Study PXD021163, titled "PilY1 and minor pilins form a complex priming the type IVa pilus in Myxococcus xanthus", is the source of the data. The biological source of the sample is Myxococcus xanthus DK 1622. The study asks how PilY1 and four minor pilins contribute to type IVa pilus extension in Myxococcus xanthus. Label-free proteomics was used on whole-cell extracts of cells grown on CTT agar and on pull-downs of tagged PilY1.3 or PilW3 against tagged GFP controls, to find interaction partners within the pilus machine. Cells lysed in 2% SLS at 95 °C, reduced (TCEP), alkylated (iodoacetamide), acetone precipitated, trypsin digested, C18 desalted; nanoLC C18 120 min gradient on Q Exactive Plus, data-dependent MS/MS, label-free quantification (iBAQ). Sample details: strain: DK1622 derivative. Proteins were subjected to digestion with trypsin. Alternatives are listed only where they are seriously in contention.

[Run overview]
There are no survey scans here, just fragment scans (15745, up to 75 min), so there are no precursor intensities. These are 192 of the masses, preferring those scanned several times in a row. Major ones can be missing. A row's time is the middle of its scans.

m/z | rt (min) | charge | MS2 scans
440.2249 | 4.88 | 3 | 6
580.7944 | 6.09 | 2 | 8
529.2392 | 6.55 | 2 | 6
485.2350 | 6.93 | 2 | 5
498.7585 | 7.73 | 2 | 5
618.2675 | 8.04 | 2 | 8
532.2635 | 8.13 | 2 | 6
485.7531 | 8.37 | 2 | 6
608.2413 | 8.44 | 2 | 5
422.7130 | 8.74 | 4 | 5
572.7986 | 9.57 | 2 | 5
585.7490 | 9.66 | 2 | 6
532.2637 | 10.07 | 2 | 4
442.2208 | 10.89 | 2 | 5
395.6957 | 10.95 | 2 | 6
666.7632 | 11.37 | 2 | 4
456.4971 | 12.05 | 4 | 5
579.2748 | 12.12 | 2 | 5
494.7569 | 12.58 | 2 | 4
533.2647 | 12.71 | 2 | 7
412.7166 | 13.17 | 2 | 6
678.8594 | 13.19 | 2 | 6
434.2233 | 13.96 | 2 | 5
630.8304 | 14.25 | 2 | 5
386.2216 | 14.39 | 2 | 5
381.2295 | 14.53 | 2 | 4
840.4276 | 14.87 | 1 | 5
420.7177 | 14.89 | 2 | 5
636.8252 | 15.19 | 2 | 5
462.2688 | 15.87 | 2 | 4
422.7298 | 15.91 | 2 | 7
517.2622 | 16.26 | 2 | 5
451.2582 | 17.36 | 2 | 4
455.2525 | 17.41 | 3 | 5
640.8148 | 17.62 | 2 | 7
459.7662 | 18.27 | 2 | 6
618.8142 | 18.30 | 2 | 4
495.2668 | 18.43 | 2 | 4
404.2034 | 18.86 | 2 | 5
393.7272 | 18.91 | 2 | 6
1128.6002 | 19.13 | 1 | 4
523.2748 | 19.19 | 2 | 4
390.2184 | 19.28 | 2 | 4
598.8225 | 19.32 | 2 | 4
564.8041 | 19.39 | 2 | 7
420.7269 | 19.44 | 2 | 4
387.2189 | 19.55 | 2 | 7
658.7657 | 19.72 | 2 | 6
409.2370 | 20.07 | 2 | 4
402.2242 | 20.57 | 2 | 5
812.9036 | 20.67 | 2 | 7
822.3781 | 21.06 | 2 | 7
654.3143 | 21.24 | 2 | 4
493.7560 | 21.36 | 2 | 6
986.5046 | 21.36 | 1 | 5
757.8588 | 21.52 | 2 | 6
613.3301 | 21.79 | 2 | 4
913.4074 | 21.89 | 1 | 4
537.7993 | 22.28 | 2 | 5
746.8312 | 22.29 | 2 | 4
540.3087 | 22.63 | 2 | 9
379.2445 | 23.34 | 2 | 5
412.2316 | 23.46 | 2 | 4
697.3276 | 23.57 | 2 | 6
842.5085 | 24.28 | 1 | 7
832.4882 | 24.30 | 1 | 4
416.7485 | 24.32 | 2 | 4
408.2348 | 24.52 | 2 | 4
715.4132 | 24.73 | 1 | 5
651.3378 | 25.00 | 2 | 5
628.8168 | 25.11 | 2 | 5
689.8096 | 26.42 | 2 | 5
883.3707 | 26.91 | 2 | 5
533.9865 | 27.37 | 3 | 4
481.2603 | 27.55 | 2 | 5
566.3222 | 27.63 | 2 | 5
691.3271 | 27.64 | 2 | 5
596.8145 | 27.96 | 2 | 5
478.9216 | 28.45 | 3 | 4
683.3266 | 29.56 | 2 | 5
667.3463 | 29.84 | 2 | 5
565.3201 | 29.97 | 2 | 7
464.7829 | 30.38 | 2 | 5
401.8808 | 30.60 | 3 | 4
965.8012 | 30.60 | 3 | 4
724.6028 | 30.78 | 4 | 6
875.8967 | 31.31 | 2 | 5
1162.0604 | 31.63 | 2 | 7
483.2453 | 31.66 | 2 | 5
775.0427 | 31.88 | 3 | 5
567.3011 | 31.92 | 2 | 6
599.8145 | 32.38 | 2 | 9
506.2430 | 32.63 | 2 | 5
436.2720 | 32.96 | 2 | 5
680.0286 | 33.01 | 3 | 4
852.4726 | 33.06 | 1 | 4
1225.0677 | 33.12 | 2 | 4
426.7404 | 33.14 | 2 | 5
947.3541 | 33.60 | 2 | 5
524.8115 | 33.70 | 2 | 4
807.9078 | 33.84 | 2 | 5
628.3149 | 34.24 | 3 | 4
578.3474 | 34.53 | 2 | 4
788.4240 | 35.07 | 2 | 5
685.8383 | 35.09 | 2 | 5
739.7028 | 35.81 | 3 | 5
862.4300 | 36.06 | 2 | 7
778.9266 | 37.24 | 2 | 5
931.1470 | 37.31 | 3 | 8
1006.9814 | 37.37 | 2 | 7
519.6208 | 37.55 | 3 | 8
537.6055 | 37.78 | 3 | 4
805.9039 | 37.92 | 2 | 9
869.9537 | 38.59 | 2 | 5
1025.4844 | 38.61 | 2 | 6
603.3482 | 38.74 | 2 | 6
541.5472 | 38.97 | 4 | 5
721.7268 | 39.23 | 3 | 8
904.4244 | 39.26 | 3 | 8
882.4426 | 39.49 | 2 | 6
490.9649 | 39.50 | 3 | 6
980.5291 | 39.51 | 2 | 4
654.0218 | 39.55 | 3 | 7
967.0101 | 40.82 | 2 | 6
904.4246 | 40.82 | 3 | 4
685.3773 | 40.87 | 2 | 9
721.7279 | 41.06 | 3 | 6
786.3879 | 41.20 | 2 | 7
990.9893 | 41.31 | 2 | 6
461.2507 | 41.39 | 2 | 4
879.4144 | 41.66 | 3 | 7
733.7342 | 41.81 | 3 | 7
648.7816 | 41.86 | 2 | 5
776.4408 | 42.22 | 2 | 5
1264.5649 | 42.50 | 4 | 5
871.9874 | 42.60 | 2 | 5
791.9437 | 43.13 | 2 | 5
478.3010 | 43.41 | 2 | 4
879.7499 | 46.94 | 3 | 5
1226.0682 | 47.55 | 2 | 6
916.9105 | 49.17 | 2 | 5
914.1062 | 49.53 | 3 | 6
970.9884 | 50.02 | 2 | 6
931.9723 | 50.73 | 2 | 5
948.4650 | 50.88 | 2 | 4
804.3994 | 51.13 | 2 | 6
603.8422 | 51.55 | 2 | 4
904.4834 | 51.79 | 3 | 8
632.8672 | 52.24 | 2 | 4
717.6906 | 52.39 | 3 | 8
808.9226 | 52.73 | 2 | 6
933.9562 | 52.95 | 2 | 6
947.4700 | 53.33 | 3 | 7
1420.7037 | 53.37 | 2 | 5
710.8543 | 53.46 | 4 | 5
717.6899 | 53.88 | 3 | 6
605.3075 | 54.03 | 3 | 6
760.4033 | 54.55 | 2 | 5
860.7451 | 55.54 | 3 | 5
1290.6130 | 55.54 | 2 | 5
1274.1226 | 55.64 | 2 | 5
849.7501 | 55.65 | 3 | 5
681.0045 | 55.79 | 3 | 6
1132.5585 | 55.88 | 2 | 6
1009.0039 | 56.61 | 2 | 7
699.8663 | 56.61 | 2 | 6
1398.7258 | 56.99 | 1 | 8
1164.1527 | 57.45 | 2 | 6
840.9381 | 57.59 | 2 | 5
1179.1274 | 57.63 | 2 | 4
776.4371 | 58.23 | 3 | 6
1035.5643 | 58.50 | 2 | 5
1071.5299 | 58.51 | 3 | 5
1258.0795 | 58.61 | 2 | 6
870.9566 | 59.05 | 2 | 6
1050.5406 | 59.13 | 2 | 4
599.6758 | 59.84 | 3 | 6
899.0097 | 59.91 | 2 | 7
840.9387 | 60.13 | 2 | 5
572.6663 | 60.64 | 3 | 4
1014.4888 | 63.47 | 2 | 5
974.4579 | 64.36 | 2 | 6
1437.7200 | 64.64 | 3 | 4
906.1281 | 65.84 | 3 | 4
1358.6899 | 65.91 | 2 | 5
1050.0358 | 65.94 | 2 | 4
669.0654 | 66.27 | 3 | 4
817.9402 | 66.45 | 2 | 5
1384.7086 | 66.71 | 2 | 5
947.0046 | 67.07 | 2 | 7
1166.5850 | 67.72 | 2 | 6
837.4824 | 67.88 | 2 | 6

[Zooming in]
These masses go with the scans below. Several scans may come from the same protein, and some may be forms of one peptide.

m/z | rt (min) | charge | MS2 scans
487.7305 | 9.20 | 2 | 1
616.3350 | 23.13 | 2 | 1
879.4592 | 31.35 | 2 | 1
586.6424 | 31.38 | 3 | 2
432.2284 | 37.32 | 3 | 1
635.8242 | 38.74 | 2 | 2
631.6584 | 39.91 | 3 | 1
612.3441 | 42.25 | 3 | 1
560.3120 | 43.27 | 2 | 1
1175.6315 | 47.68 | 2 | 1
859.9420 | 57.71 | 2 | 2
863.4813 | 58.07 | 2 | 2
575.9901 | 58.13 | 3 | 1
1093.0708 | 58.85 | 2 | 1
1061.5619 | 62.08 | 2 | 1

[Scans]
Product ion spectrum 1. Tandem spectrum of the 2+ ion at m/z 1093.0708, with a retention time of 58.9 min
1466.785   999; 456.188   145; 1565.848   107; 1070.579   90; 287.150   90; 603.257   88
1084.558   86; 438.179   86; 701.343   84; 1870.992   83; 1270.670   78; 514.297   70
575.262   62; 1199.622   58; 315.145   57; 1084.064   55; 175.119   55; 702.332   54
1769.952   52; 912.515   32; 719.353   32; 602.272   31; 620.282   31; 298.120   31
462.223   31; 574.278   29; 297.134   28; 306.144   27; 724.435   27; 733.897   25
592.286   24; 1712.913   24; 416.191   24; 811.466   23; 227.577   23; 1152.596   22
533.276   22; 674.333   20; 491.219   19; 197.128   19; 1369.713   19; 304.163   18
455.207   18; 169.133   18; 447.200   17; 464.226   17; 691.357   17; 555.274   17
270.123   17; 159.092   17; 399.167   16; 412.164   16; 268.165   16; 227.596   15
Best candidate: QWTGFVPVAEGTTSPLPLER
Estimated probability: 99%
From: Ig domain protein (MXAN_5098, Q1D271)
Interpreted peaks: 159.092 [Imm-W] | 169.133 [internal-VP-CO] | 175.119 [y1] | 197.128 [internal-VP] | 268.165 [internal-PVA] | 287.150 [a2] | 297.134 [b2-H2O] | 298.120 [b2-NH3] | 304.163 [y2] | 306.144 [internal-TGF] | 315.145 [b2] | 399.167 [b3-NH3] | 416.191 [b3] | 455.207 [b4-H2O] | 456.188 [b4-NH3] | 514.297 [y4] | 555.274 [internal-PVAEGT] | 592.286 [a5] | 602.272 [b5-H2O] | 603.257 [b5-NH3] | 620.282 [b5] | 691.357 [a6] | 701.343 [b6-H2O] | 702.332 [b6-NH3] | 719.353 [b6] | 724.435 [y6] | 733.897 [y14^2+] | 811.466 [y7] | 912.515 [y8] | 1070.579 [y10] | 1084.064 [prec-H2O^2+] | 1084.558 [prec-NH3^2+] | 1199.622 [y11] | 1270.670 [y12] | 1369.713 [y13] | 1466.785 [y14] | 1565.848 [y15] | 1712.913 [y16] | 1769.952 [y17] | 1870.992 [y18]

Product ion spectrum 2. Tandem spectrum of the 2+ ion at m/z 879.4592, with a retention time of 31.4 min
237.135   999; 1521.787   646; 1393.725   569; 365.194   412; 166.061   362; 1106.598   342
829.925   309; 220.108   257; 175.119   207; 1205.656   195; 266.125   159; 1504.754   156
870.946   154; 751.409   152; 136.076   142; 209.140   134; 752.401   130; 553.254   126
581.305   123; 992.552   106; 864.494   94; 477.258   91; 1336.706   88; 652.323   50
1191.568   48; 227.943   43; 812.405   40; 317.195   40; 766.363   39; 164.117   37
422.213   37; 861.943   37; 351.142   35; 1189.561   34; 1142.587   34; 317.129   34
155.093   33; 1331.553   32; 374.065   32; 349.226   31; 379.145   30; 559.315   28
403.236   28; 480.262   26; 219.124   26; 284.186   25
Best candidate: VHQGMVNQLAVTYAAR
Estimated probability: 99%
From: Lipoprotein (MXAN_6381, Q1CYL8)
Interpreted peaks: 136.076 [Imm-Y] | 175.119 [y1] | 209.140 [a2] | 219.124 [b2-H2O] | 237.135 [b2] | 266.125 [internal-HQ] | 317.129 [internal-QGM] | 317.195 [y3] | 365.194 [b3] | 422.213 [b4] | 480.262 [y4] | 553.254 [b5] | 581.305 [y5] | 652.323 [b6] | 751.409 [y7] | 766.363 [b7] | 829.925 [y15^2+] | 864.494 [y8] | 870.946 [prec-NH3^2+] | 992.552 [y9] | 1106.598 [y10] | 1205.656 [y11] | 1336.706 [y12] | 1393.725 [y13] | 1504.754 [y14-NH3] | 1521.787 [y14]

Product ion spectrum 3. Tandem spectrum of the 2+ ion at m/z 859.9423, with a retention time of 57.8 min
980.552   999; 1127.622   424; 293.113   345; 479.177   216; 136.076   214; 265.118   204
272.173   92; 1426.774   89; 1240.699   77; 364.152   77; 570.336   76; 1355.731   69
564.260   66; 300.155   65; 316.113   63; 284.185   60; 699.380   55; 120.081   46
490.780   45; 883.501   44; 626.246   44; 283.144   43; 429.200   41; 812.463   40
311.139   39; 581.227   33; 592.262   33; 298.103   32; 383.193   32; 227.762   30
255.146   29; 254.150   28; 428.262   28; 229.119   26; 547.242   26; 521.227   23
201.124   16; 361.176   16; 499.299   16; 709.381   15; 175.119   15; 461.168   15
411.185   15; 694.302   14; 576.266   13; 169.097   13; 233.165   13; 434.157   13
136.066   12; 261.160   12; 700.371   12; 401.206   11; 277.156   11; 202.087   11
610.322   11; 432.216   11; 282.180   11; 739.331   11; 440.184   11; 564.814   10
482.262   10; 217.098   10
Best candidate: YEADIFPALEAAGVPR
Estimated probability: 99%
From: Lipoprotein (MXAN_6381, Q1CYL8)
Interpreted peaks: 120.081 [Imm-F] | 136.076 [Imm-Y] | 169.097 [internal-PA] | 175.119 [y1] | 201.124 [internal-DI-CO] | 229.119 [internal-DI] | 233.165 [internal-IF-CO] | 254.150 [internal-GVP] | 255.146 [y2-NH3] | 261.160 [internal-IF] | 265.118 [a2] | 272.173 [y2] | 282.180 [internal-PAL] | 293.113 [b2] | 298.103 [internal-EAD-H2O] | 300.155 [internal-ADI] | 316.113 [internal-EAD] | 364.152 [b3] | 428.262 [y4] | 429.200 [internal-EADI] | 461.168 [b4-H2O] | 479.177 [b4] | 482.262 [y10-NH3^2+] | 490.780 [y10^2+] | 499.299 [y5] | 570.336 [y6] | 592.262 [b5] | 699.380 [y7] | 739.331 [b6] | 812.463 [y8] | 883.501 [y9] | 980.552 [y10] | 1127.622 [y11] | 1240.699 [y12] | 1355.731 [y13] | 1426.774 [y14]

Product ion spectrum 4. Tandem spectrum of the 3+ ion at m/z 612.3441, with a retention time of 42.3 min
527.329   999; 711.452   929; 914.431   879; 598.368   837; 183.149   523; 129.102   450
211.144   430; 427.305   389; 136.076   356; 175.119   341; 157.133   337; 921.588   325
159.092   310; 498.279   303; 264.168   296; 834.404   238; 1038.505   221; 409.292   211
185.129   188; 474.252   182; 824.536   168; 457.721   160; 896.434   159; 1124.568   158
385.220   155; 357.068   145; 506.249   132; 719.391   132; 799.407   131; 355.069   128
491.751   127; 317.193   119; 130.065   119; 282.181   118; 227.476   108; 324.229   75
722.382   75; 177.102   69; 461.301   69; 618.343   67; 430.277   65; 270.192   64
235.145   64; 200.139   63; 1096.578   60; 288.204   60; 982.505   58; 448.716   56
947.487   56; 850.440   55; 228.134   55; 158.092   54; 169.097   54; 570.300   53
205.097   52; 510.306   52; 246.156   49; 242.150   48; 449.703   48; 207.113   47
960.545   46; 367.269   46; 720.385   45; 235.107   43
Best candidate: IRDGQTAGDPLLAPLAAR
Estimated probability: 99%
From: Lipoprotein (MXAN_6381, Q1CYL8)
Interpreted peaks: 157.133 [internal-LA-CO] | 158.092 [y1-NH3] | 169.097 [internal-AP] | 175.119 [y1] | 183.149 [internal-PL-CO] | 185.129 [internal-LA] | 211.144 [internal-PL] | 246.156 [y2] | 264.168 [y5^2+] | 270.192 [b2] | 282.181 [internal-LAP] | 317.193 [y3] | 324.229 [internal-PLL] | 385.220 [b3] | 430.277 [y4] | 448.716 [b9-H2O^2+] | 457.721 [b9^2+] | 461.301 [y9^2+] | 506.249 [b10^2+] | 510.306 [y5-NH3] | 527.329 [y5] | 570.300 [b5] | 598.368 [y6] | 711.452 [y7] | 799.407 [b8] | 824.536 [y8] | 914.431 [b9] | 921.588 [y9] | 1096.578 [a11] | 1124.568 [b11]

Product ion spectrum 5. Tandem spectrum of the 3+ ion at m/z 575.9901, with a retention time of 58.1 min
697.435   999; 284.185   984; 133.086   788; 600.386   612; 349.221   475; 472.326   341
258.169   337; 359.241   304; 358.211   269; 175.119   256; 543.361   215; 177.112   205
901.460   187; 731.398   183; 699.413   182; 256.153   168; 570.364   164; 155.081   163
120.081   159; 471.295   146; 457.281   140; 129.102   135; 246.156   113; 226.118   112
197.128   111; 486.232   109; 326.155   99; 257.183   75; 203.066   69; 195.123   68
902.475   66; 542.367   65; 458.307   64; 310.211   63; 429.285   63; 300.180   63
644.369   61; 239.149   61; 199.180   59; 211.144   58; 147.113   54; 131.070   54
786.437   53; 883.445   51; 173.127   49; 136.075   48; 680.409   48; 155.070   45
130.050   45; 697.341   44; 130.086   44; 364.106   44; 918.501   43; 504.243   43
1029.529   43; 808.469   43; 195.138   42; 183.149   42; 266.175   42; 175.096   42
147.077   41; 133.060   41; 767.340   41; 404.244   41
Best candidate: VPLFLESDQPGALLAR
Estimated probability: 98%
From: Lipoprotein (MXAN_6381, Q1CYL8)
Interpreted peaks: 120.081 [Imm-F] | 155.081 [internal-PG] | 175.119 [y1] | 183.149 [internal-PL-CO] | 197.128 [b2] | 203.066 [internal-SD] | 211.144 [internal-PL] | 226.118 [internal-QP] | 246.156 [y2] | 310.211 [b3] | 349.221 [y7^2+] | 358.211 [internal-PLF] | 359.241 [y3] | 429.285 [a4] | 457.281 [b4] | 471.295 [internal-PLFL] | 472.326 [y4] | 542.367 [a5] | 543.361 [y5] | 570.364 [b5] | 600.386 [y6] | 680.409 [y7-NH3] | 697.435 [y7] | 699.413 [b6] | 786.437 [b7] | 808.469 [y8-NH3] | 883.445 [b8-H2O] | 901.460 [b8] | 1029.529 [b9]

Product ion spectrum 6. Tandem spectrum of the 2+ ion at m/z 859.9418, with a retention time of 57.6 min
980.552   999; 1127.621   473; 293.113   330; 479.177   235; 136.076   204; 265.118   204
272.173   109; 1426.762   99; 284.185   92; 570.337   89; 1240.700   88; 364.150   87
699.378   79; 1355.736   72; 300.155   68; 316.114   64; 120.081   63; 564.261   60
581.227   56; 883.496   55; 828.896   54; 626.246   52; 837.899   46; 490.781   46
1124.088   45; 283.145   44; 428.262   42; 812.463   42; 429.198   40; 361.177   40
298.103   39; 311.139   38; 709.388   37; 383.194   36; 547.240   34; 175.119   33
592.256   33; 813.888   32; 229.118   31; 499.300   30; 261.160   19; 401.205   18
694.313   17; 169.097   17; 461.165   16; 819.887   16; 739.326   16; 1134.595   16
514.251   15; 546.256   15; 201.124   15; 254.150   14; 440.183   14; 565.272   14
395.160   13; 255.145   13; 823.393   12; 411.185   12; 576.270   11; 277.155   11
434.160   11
Same precursor as scan 3 and at about the same time. Recurring here: scan 3's y8, y9, y10, y10^2+, y11, y12, y13 and y14.
Best candidate: YEADIFPALEAAGVPR
Estimated probability: 99%
From: Lipoprotein (MXAN_6381, Q1CYL8)
Interpreted peaks: 120.081 [Imm-F] | 136.076 [Imm-Y] | 169.097 [internal-PA] | 175.119 [y1] | 201.124 [internal-DI-CO] | 229.118 [internal-DI] | 254.150 [internal-GVP] | 255.145 [y2-NH3] | 261.160 [internal-IF] | 265.118 [a2] | 272.173 [y2] | 293.113 [b2] | 298.103 [internal-EAD-H2O] | 300.155 [internal-ADI] | 316.114 [internal-EAD] | 364.150 [b3] | 428.262 [y4] | 429.198 [internal-EADI] | 461.165 [b4-H2O] | 479.177 [b4] | 490.781 [y10^2+] | 499.300 [y5] | 570.337 [y6] | 592.256 [b5] | 699.378 [y7] | 739.326 [b6] | 812.463 [y8] | 883.496 [y9] | 980.552 [y10] | 1127.621 [y11] | 1240.700 [y12] | 1355.736 [y13] | 1426.762 [y14]

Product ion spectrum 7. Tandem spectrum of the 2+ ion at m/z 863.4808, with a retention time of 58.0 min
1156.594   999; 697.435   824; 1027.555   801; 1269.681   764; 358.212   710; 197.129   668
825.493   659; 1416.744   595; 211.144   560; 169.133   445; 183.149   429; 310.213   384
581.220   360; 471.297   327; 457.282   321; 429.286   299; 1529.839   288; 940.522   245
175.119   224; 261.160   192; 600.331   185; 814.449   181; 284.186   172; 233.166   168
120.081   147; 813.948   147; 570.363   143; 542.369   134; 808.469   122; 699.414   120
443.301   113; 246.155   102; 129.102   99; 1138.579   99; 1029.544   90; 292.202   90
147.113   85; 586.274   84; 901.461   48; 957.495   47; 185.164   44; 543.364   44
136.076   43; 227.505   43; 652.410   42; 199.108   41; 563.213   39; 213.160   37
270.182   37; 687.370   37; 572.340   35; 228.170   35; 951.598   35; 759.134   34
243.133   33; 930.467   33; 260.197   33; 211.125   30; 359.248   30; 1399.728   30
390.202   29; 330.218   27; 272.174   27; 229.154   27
The same neutral mass as scan 5, at another charge and at about the same time. Recurring here: scan 5's b4, b5, b6, b8, y1, y2, y5 and y7.
Best candidate: VPLFLESDQPGALLAR
Estimated probability: 99%
From: Lipoprotein (MXAN_6381, Q1CYL8)
Interpreted peaks: 120.081 [Imm-F] | 169.133 [a2] | 175.119 [y1] | 183.149 [internal-PL-CO] | 197.129 [b2] | 211.144 [internal-PL] | 233.166 [internal-LF-CO] | 243.133 [internal-LE] | 246.155 [y2] | 261.160 [internal-LF] | 292.202 [b3-H2O] | 310.213 [b3] | 358.212 [internal-PLF] | 390.202 [internal-FLE] | 429.286 [a4] | 457.282 [b4] | 471.297 [internal-PLFL] | 542.369 [a5] | 543.364 [y5] | 570.363 [b5] | 687.370 [internal-PLFLES] | 697.435 [y7] | 699.414 [b6] | 808.469 [y8-NH3] | 813.948 [y15^2+] | 814.449 [y15^2+ isotope] | 825.493 [y8] | 901.461 [b8] | 940.522 [y9] | 1027.555 [y10] | 1138.579 [y11-H2O] | 1156.594 [y11] | 1269.681 [y12] | 1399.728 [y13-NH3] | 1416.744 [y13] | 1529.839 [y14]

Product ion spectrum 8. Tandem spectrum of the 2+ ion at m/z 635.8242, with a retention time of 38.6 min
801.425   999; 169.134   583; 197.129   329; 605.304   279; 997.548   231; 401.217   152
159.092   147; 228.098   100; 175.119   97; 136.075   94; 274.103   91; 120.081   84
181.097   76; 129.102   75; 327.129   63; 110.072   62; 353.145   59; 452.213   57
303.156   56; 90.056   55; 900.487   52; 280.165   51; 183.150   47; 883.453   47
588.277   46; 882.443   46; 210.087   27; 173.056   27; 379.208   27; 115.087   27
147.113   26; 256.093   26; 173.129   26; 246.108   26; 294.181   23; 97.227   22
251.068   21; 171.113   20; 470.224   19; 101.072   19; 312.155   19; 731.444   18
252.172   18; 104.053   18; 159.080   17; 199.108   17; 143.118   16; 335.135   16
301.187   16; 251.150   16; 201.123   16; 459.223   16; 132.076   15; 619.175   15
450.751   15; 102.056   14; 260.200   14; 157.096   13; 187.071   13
Best candidate: DGTPVPVPEGFR
Estimated probability: 99%
From: Lipoprotein (MXAN_6381, Q1CYL8)
Interpreted peaks: 102.056 [Imm-E] | 120.081 [Imm-F] | 169.134 [internal-PV-CO] | 171.113 [internal-TP-CO] | 173.056 [b2] | 175.119 [y1] | 181.097 [internal-TP-H2O] | 187.071 [internal-EG] | 197.129 [internal-PV] | 199.108 [internal-TP] | 246.108 [a3] | 256.093 [b3-H2O] | 274.103 [b3] | 294.181 [internal-PVP] | 353.145 [b4-H2O] | 379.208 [y3] | 401.217 [y7^2+] | 450.751 [y8^2+] | 452.213 [b5-H2O] | 470.224 [b5] | 588.277 [y5-NH3] | 605.304 [y5] | 801.425 [y7] | 900.487 [y8] | 997.548 [y9]

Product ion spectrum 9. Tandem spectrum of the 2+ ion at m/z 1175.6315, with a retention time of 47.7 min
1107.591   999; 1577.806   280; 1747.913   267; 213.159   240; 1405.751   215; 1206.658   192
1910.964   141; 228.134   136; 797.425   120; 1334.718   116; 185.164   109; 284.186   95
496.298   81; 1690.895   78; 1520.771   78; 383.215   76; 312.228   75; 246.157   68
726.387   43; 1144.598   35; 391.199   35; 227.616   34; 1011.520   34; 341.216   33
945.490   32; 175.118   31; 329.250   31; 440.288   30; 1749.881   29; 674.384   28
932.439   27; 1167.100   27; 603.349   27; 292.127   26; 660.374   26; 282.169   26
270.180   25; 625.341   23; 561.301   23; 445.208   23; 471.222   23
Best candidate: VLVQYGLGDAQVPNVATELHAR
Estimated probability: 99%
From: Lipoprotein (MXAN_6381, Q1CYL8)
Interpreted peaks: 175.118 [y1] | 185.164 [a2] | 213.159 [b2] | 228.134 [internal-VQ] | 246.157 [y2] | 292.127 [internal-QY] | 312.228 [b3] | 341.216 [internal-LVQ] | 383.215 [y3] | 391.199 [internal-VQY] | 440.288 [b4] | 496.298 [y4] | 603.349 [b5] | 625.341 [y5] | 660.374 [b6] | 726.387 [y6] | 797.425 [y7] | 945.490 [b9] | 1107.591 [y10] | 1144.598 [b11] | 1167.100 [prec-NH3^2+] | 1206.658 [y11] | 1334.718 [y12] | 1405.751 [y13] | 1520.771 [y14] | 1577.806 [y15] | 1690.895 [y16] | 1747.913 [y17] | 1910.964 [y18]

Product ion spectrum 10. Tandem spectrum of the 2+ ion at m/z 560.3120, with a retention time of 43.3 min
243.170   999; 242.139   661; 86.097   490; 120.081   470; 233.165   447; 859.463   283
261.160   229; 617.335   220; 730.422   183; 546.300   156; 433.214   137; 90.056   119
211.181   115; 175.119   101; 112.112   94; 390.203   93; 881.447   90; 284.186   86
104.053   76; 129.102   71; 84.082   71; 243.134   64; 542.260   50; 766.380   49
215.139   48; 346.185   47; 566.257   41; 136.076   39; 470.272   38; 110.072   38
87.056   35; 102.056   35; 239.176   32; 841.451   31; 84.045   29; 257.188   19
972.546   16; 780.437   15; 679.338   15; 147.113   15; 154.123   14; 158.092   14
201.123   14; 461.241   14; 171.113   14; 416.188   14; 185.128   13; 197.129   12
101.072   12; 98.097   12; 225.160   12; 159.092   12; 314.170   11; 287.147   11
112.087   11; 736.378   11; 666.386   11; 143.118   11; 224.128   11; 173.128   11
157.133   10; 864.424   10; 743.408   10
Best candidate: FLELALSGNR
Estimated probability: 99%
From: Ig domain protein (MXAN_5098, Q1D271)
Interpreted peaks: 84.045 [Imm-E-H2O] | 86.097 [Imm-L/I] | 87.056 [Imm-N] | 102.056 [Imm-E] | 112.087 [Imm-R-NH3] | 120.081 [Imm-F] | 157.133 [internal-LA-CO] | 158.092 [y1-NH3] | 173.128 [internal-LS-CO] | 175.119 [y1] | 185.128 [internal-LA] | 201.123 [internal-LS] | 215.139 [internal-LE-CO] | 233.165 [a2] | 243.134 [internal-LE] | 261.160 [b2] | 314.170 [internal-ELA] | 346.185 [y3] | 390.203 [b3] | 416.188 [y4-NH3] | 433.214 [y4] | 546.300 [y5] | 617.335 [y6] | 730.422 [y7] | 841.451 [y8-H2O] | 859.463 [y8] | 972.546 [y9]

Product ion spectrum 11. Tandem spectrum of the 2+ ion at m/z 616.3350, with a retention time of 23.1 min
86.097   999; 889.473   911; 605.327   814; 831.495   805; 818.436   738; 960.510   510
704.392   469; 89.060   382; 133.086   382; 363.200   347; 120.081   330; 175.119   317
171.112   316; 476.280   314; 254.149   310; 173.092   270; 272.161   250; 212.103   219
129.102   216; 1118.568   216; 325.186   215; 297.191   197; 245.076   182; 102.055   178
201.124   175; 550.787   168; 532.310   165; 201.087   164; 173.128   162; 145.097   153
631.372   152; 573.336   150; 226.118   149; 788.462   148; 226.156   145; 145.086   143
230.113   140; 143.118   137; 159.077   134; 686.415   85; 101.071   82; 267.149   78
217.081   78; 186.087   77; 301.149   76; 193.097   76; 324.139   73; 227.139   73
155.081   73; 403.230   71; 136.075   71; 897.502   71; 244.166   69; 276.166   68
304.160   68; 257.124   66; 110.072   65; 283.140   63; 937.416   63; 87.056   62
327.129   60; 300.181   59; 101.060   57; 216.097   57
Best candidate: LGTAANVELSTR
Estimated probability: 99%
From: Ig domain protein (MXAN_5098, Q1D271)
Interpreted peaks: 86.097 [Imm-L/I] | 87.056 [Imm-N] | 102.055 [Imm-E] | 143.118 [a2] | 145.097 [internal-TA-CO] | 155.081 [internal-TA-H2O] | 159.077 [internal-GT] | 171.112 [b2] | 173.092 [internal-TA] | 173.128 [internal-LS-CO] | 175.119 [y1] | 186.087 [internal-AN] | 201.124 [internal-LS] | 212.103 [internal-GTA-H2O] | 230.113 [internal-GTA] | 244.166 [a3] | 254.149 [b3-H2O] | 257.124 [internal-AAN] | 272.161 [b3] | 276.166 [y2] | 301.149 [internal-GTAA] | 325.186 [b4-H2O] | 363.200 [y3] | 476.280 [y4] | 550.787 [y11-H2O^2+] | 605.327 [y5] | 704.392 [y6] | 818.436 [y7] | 889.473 [y8] | 960.510 [y9] | 1118.568 [y11]

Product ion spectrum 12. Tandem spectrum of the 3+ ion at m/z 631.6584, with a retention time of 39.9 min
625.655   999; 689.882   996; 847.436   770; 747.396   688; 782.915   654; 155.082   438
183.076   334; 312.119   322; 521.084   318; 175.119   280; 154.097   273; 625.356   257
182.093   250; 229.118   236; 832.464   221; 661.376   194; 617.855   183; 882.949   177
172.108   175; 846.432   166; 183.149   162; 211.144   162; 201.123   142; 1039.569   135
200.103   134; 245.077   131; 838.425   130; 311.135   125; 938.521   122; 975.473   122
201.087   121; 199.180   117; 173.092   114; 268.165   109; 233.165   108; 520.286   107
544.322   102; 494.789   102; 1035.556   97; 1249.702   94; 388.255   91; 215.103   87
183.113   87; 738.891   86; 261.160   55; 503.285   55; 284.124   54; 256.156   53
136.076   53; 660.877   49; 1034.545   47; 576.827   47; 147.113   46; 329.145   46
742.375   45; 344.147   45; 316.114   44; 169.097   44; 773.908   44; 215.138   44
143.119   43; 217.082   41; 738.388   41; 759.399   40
Best candidate: QAEADGSFVRPFIQATR
Estimated probability: 99%
From: Lipoprotein (MXAN_6381, Q1CYL8)
Interpreted peaks: 155.082 [internal-AT-H2O] | 172.108 [a2] | 173.092 [internal-AT] | 175.119 [y1] | 182.093 [b2-H2O] | 183.076 [b2-NH3] | 200.103 [b2] | 201.087 [internal-AE] | 233.165 [internal-FI-CO] | 261.160 [internal-FI] | 311.135 [b3-H2O] | 312.119 [b3-NH3] | 316.114 [internal-EAD] | 329.145 [b3] | 494.789 [y8^2+] | 544.322 [y9^2+] | 617.855 [y10^2+] | 625.655 [prec-H2O^3+] | 661.376 [y11^2+] | 689.882 [y12^2+] | 738.388 [y13-H2O^2+] | 747.396 [y13^2+] | 773.908 [y14-H2O^2+] | 782.915 [y14^2+] | 832.464 [y7] | 838.425 [y15-H2O^2+] | 847.436 [y15^2+] | 882.949 [y16^2+]

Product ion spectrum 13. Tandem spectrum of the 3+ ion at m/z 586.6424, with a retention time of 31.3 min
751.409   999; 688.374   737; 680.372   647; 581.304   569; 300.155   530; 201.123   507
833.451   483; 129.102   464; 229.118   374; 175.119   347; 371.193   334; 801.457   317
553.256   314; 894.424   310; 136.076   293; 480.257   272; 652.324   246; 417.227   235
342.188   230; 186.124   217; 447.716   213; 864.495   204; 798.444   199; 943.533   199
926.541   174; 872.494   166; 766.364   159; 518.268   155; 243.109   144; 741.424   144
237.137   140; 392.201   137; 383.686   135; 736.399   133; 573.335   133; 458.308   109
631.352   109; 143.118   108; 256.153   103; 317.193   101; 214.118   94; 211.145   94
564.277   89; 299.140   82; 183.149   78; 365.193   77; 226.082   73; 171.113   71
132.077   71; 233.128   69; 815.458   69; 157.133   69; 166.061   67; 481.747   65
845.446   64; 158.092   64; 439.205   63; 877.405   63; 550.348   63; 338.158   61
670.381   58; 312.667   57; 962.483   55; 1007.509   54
Same neutral mass as scan 2, at another charge and at about the same time. The peaks in common include scan 2's b6, b7, y1, y3, y4, y5, y7 and y8.
Best candidate: VHQGMVNQLAVTYAAR
Estimated probability: 99%
From: Lipoprotein (MXAN_6381, Q1CYL8)
Interpreted peaks: 136.076 [Imm-Y] | 143.118 [internal-AV-CO] | 158.092 [y1-NH3] | 171.113 [internal-AV] | 175.119 [y1] | 186.124 [internal-VN-CO] | 201.123 [internal-VT] | 214.118 [internal-VN] | 237.137 [b2] | 243.109 [internal-NQ] | 317.193 [y3] | 365.193 [b3] | 383.686 [b7^2+] | 439.205 [b8-NH3^2+] | 447.716 [b8^2+] | 480.257 [y4] | 553.256 [b5] | 564.277 [y5-NH3] | 581.304 [y5] | 652.324 [b6] | 680.372 [y6] | 751.409 [y7] | 766.364 [b7] | 864.495 [y8] | 877.405 [b8-NH3] | 894.424 [b8] | 1007.509 [b9]
Looks chimeric with: DIAAIGITNQR, 2+, precursor 586.33. Ions: 229.118 [b2] | 300.155 [b3] | 371.193 [b4] | 518.268 [y4] | 631.352 [y5] | 688.374 [y6] | 801.457 [y7] | 872.494 [y8] | 943.533 [y9]

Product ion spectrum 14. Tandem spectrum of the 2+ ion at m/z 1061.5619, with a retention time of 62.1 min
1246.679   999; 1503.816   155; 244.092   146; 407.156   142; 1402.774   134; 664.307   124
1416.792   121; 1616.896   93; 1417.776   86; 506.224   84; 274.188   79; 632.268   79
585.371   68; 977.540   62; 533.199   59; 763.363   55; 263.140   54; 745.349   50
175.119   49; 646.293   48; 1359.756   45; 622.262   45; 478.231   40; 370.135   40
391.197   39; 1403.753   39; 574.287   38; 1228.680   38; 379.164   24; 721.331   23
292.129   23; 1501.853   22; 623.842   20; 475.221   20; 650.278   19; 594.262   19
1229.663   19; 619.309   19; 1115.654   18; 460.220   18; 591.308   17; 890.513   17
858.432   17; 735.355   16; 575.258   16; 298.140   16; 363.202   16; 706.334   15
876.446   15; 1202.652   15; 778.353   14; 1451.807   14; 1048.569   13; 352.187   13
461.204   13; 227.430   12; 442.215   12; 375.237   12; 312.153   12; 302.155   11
Best candidate: DGAYVLSGIPTASGTFPLTVR
Estimated probability: 99%
From: Ig domain protein (MXAN_5098, Q1D271)
Interpreted peaks: 175.119 [y1] | 244.092 [b3] | 263.140 [internal-YV] | 274.188 [y2] | 292.129 [internal-GAY] | 375.237 [y3] | 379.164 [a4] | 391.197 [internal-GAYV] | 407.156 [b4] | 478.231 [a5] | 506.224 [b5] | 585.371 [y5] | 619.309 [b6] | 623.842 [y12^2+] | 706.334 [b7] | 745.349 [b8-H2O] | 763.363 [b8] | 858.432 [b9-H2O] | 876.446 [b9] | 890.513 [y8] | 977.540 [y9] | 1048.569 [y10] | 1229.663 [y12-NH3] | 1246.679 [y12] | 1359.756 [y13] | 1416.792 [y14] | 1503.816 [y15] | 1616.896 [y16]
Looks chimeric with: YYSAHVGVMTGLLTLAGDVR, 2+, precursor 1062.05. Ions: 622.262 [b5] | 721.331 [b6] | 778.353 [b7] | 1402.774 [y14]

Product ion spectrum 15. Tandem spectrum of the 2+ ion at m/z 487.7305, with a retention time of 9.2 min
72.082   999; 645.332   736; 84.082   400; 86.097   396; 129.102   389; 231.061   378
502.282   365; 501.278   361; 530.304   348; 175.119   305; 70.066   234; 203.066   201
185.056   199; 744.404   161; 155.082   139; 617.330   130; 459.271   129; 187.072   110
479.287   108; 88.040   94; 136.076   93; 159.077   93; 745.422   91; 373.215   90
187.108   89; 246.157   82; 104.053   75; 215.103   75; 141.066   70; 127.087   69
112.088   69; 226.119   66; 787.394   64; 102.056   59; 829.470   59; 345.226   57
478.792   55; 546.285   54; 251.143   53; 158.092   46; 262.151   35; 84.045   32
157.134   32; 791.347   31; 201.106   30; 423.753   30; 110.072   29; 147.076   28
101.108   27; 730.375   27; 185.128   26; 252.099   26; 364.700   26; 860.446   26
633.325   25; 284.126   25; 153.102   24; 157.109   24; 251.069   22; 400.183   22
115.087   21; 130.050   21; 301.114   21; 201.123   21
Best candidate: DDVDANVAR
Estimated probability: 99%
From: Lipoprotein (MXAN_6381, Q1CYL8)
Interpreted peaks: 72.082 [Imm-V] | 88.040 [a1] | 112.088 [Imm-R-NH3] | 157.109 [y1-H2O] | 158.092 [y1-NH3] | 159.077 [internal-DA-CO] | 175.119 [y1] | 187.072 [internal-DA] | 187.108 [internal-DV-CO] | 203.066 [a2] | 215.103 [internal-DV] | 231.061 [b2] | 246.157 [y2] | 301.114 [internal-DAN] | 345.226 [y3] | 400.183 [internal-VDAN] | 459.271 [y4] | 530.304 [y5] | 645.332 [y6] | 744.404 [y7]

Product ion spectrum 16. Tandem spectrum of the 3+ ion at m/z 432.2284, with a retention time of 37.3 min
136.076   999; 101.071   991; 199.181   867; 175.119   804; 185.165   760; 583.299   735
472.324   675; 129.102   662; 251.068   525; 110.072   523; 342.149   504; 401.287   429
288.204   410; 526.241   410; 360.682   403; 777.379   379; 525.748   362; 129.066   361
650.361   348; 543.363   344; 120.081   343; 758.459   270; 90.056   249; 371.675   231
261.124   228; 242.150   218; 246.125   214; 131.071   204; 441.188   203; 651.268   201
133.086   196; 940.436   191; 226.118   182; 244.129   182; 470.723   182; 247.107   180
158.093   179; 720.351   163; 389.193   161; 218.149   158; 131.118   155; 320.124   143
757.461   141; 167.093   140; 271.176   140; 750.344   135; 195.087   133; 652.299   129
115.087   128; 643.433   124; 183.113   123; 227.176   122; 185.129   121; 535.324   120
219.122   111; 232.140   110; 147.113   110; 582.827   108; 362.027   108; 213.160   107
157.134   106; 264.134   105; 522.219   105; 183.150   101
Best candidate: LLQYGHGFFGR
Estimated probability: 99%
From: Lipoprotein (MXAN_6381, Q1CYL8)
Interpreted peaks: 101.071 [Imm-Q] | 110.072 [Imm-H] | 120.081 [Imm-F] | 136.076 [Imm-Y] | 158.093 [y1-NH3] | 175.119 [y1] | 199.181 [a2] | 227.176 [b2] | 232.140 [y2] | 360.682 [y6^2+] | 389.193 [y7^2+] | 470.723 [y8^2+] | 526.241 [y9-NH3^2+] | 583.299 [y5] | 720.351 [y6] | 777.379 [y7] | 940.436 [y8]

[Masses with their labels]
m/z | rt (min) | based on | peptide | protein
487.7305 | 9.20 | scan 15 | DDVDANVAR | Lipoprotein (Q1CYL8)
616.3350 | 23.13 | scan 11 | LGTAANVELSTR | Ig domain protein (Q1D271)
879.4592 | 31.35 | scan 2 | VHQGMVNQLAVTYAAR | Lipoprotein (Q1CYL8)
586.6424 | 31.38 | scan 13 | VHQGMVNQLAVTYAAR | Lipoprotein (Q1CYL8)
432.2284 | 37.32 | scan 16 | LLQYGHGFFGR | Lipoprotein (Q1CYL8)
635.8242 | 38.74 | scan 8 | DGTPVPVPEGFR | Lipoprotein (Q1CYL8)
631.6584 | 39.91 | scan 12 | QAEADGSFVRPFIQATR | Lipoprotein (Q1CYL8)
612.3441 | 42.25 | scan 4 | IRDGQTAGDPLLAPLAAR | Lipoprotein (Q1CYL8)
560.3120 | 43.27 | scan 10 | FLELALSGNR | Ig domain protein (Q1D271)
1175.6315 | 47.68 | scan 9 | VLVQYGLGDAQVPNVATELHAR | Lipoprotein (Q1CYL8)
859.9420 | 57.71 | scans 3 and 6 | YEADIFPALEAAGVPR | Lipoprotein (Q1CYL8)
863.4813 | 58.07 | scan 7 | VPLFLESDQPGALLAR | Lipoprotein (Q1CYL8)
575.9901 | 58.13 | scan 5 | VPLFLESDQPGALLAR | Lipoprotein (Q1CYL8)
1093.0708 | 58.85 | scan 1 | QWTGFVPVAEGTTSPLPLER | Ig domain protein (Q1D271)
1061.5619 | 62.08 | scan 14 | DGAYVLSGIPTASGTFPLTVR | Ig domain protein (Q1D271)

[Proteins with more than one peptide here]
- Scans 1, 10, 11 and 14: 4 peptides of Ig domain protein (MXAN_5098, Q1D271). These scans cover residues 237-256, 296-305, 537-548 and 658-678 of its 739 residues.
- Scans 2, 3, 4, 5, 6, 7, 8, 9, 12, 13, 15 and 16: 9 peptides of Lipoprotein (MXAN_6381, Q1CYL8). These scans cover residues 214-225, 227-260, 306-314, 322-337, 371-398, 435-450 and 570-591 of its 681 residues.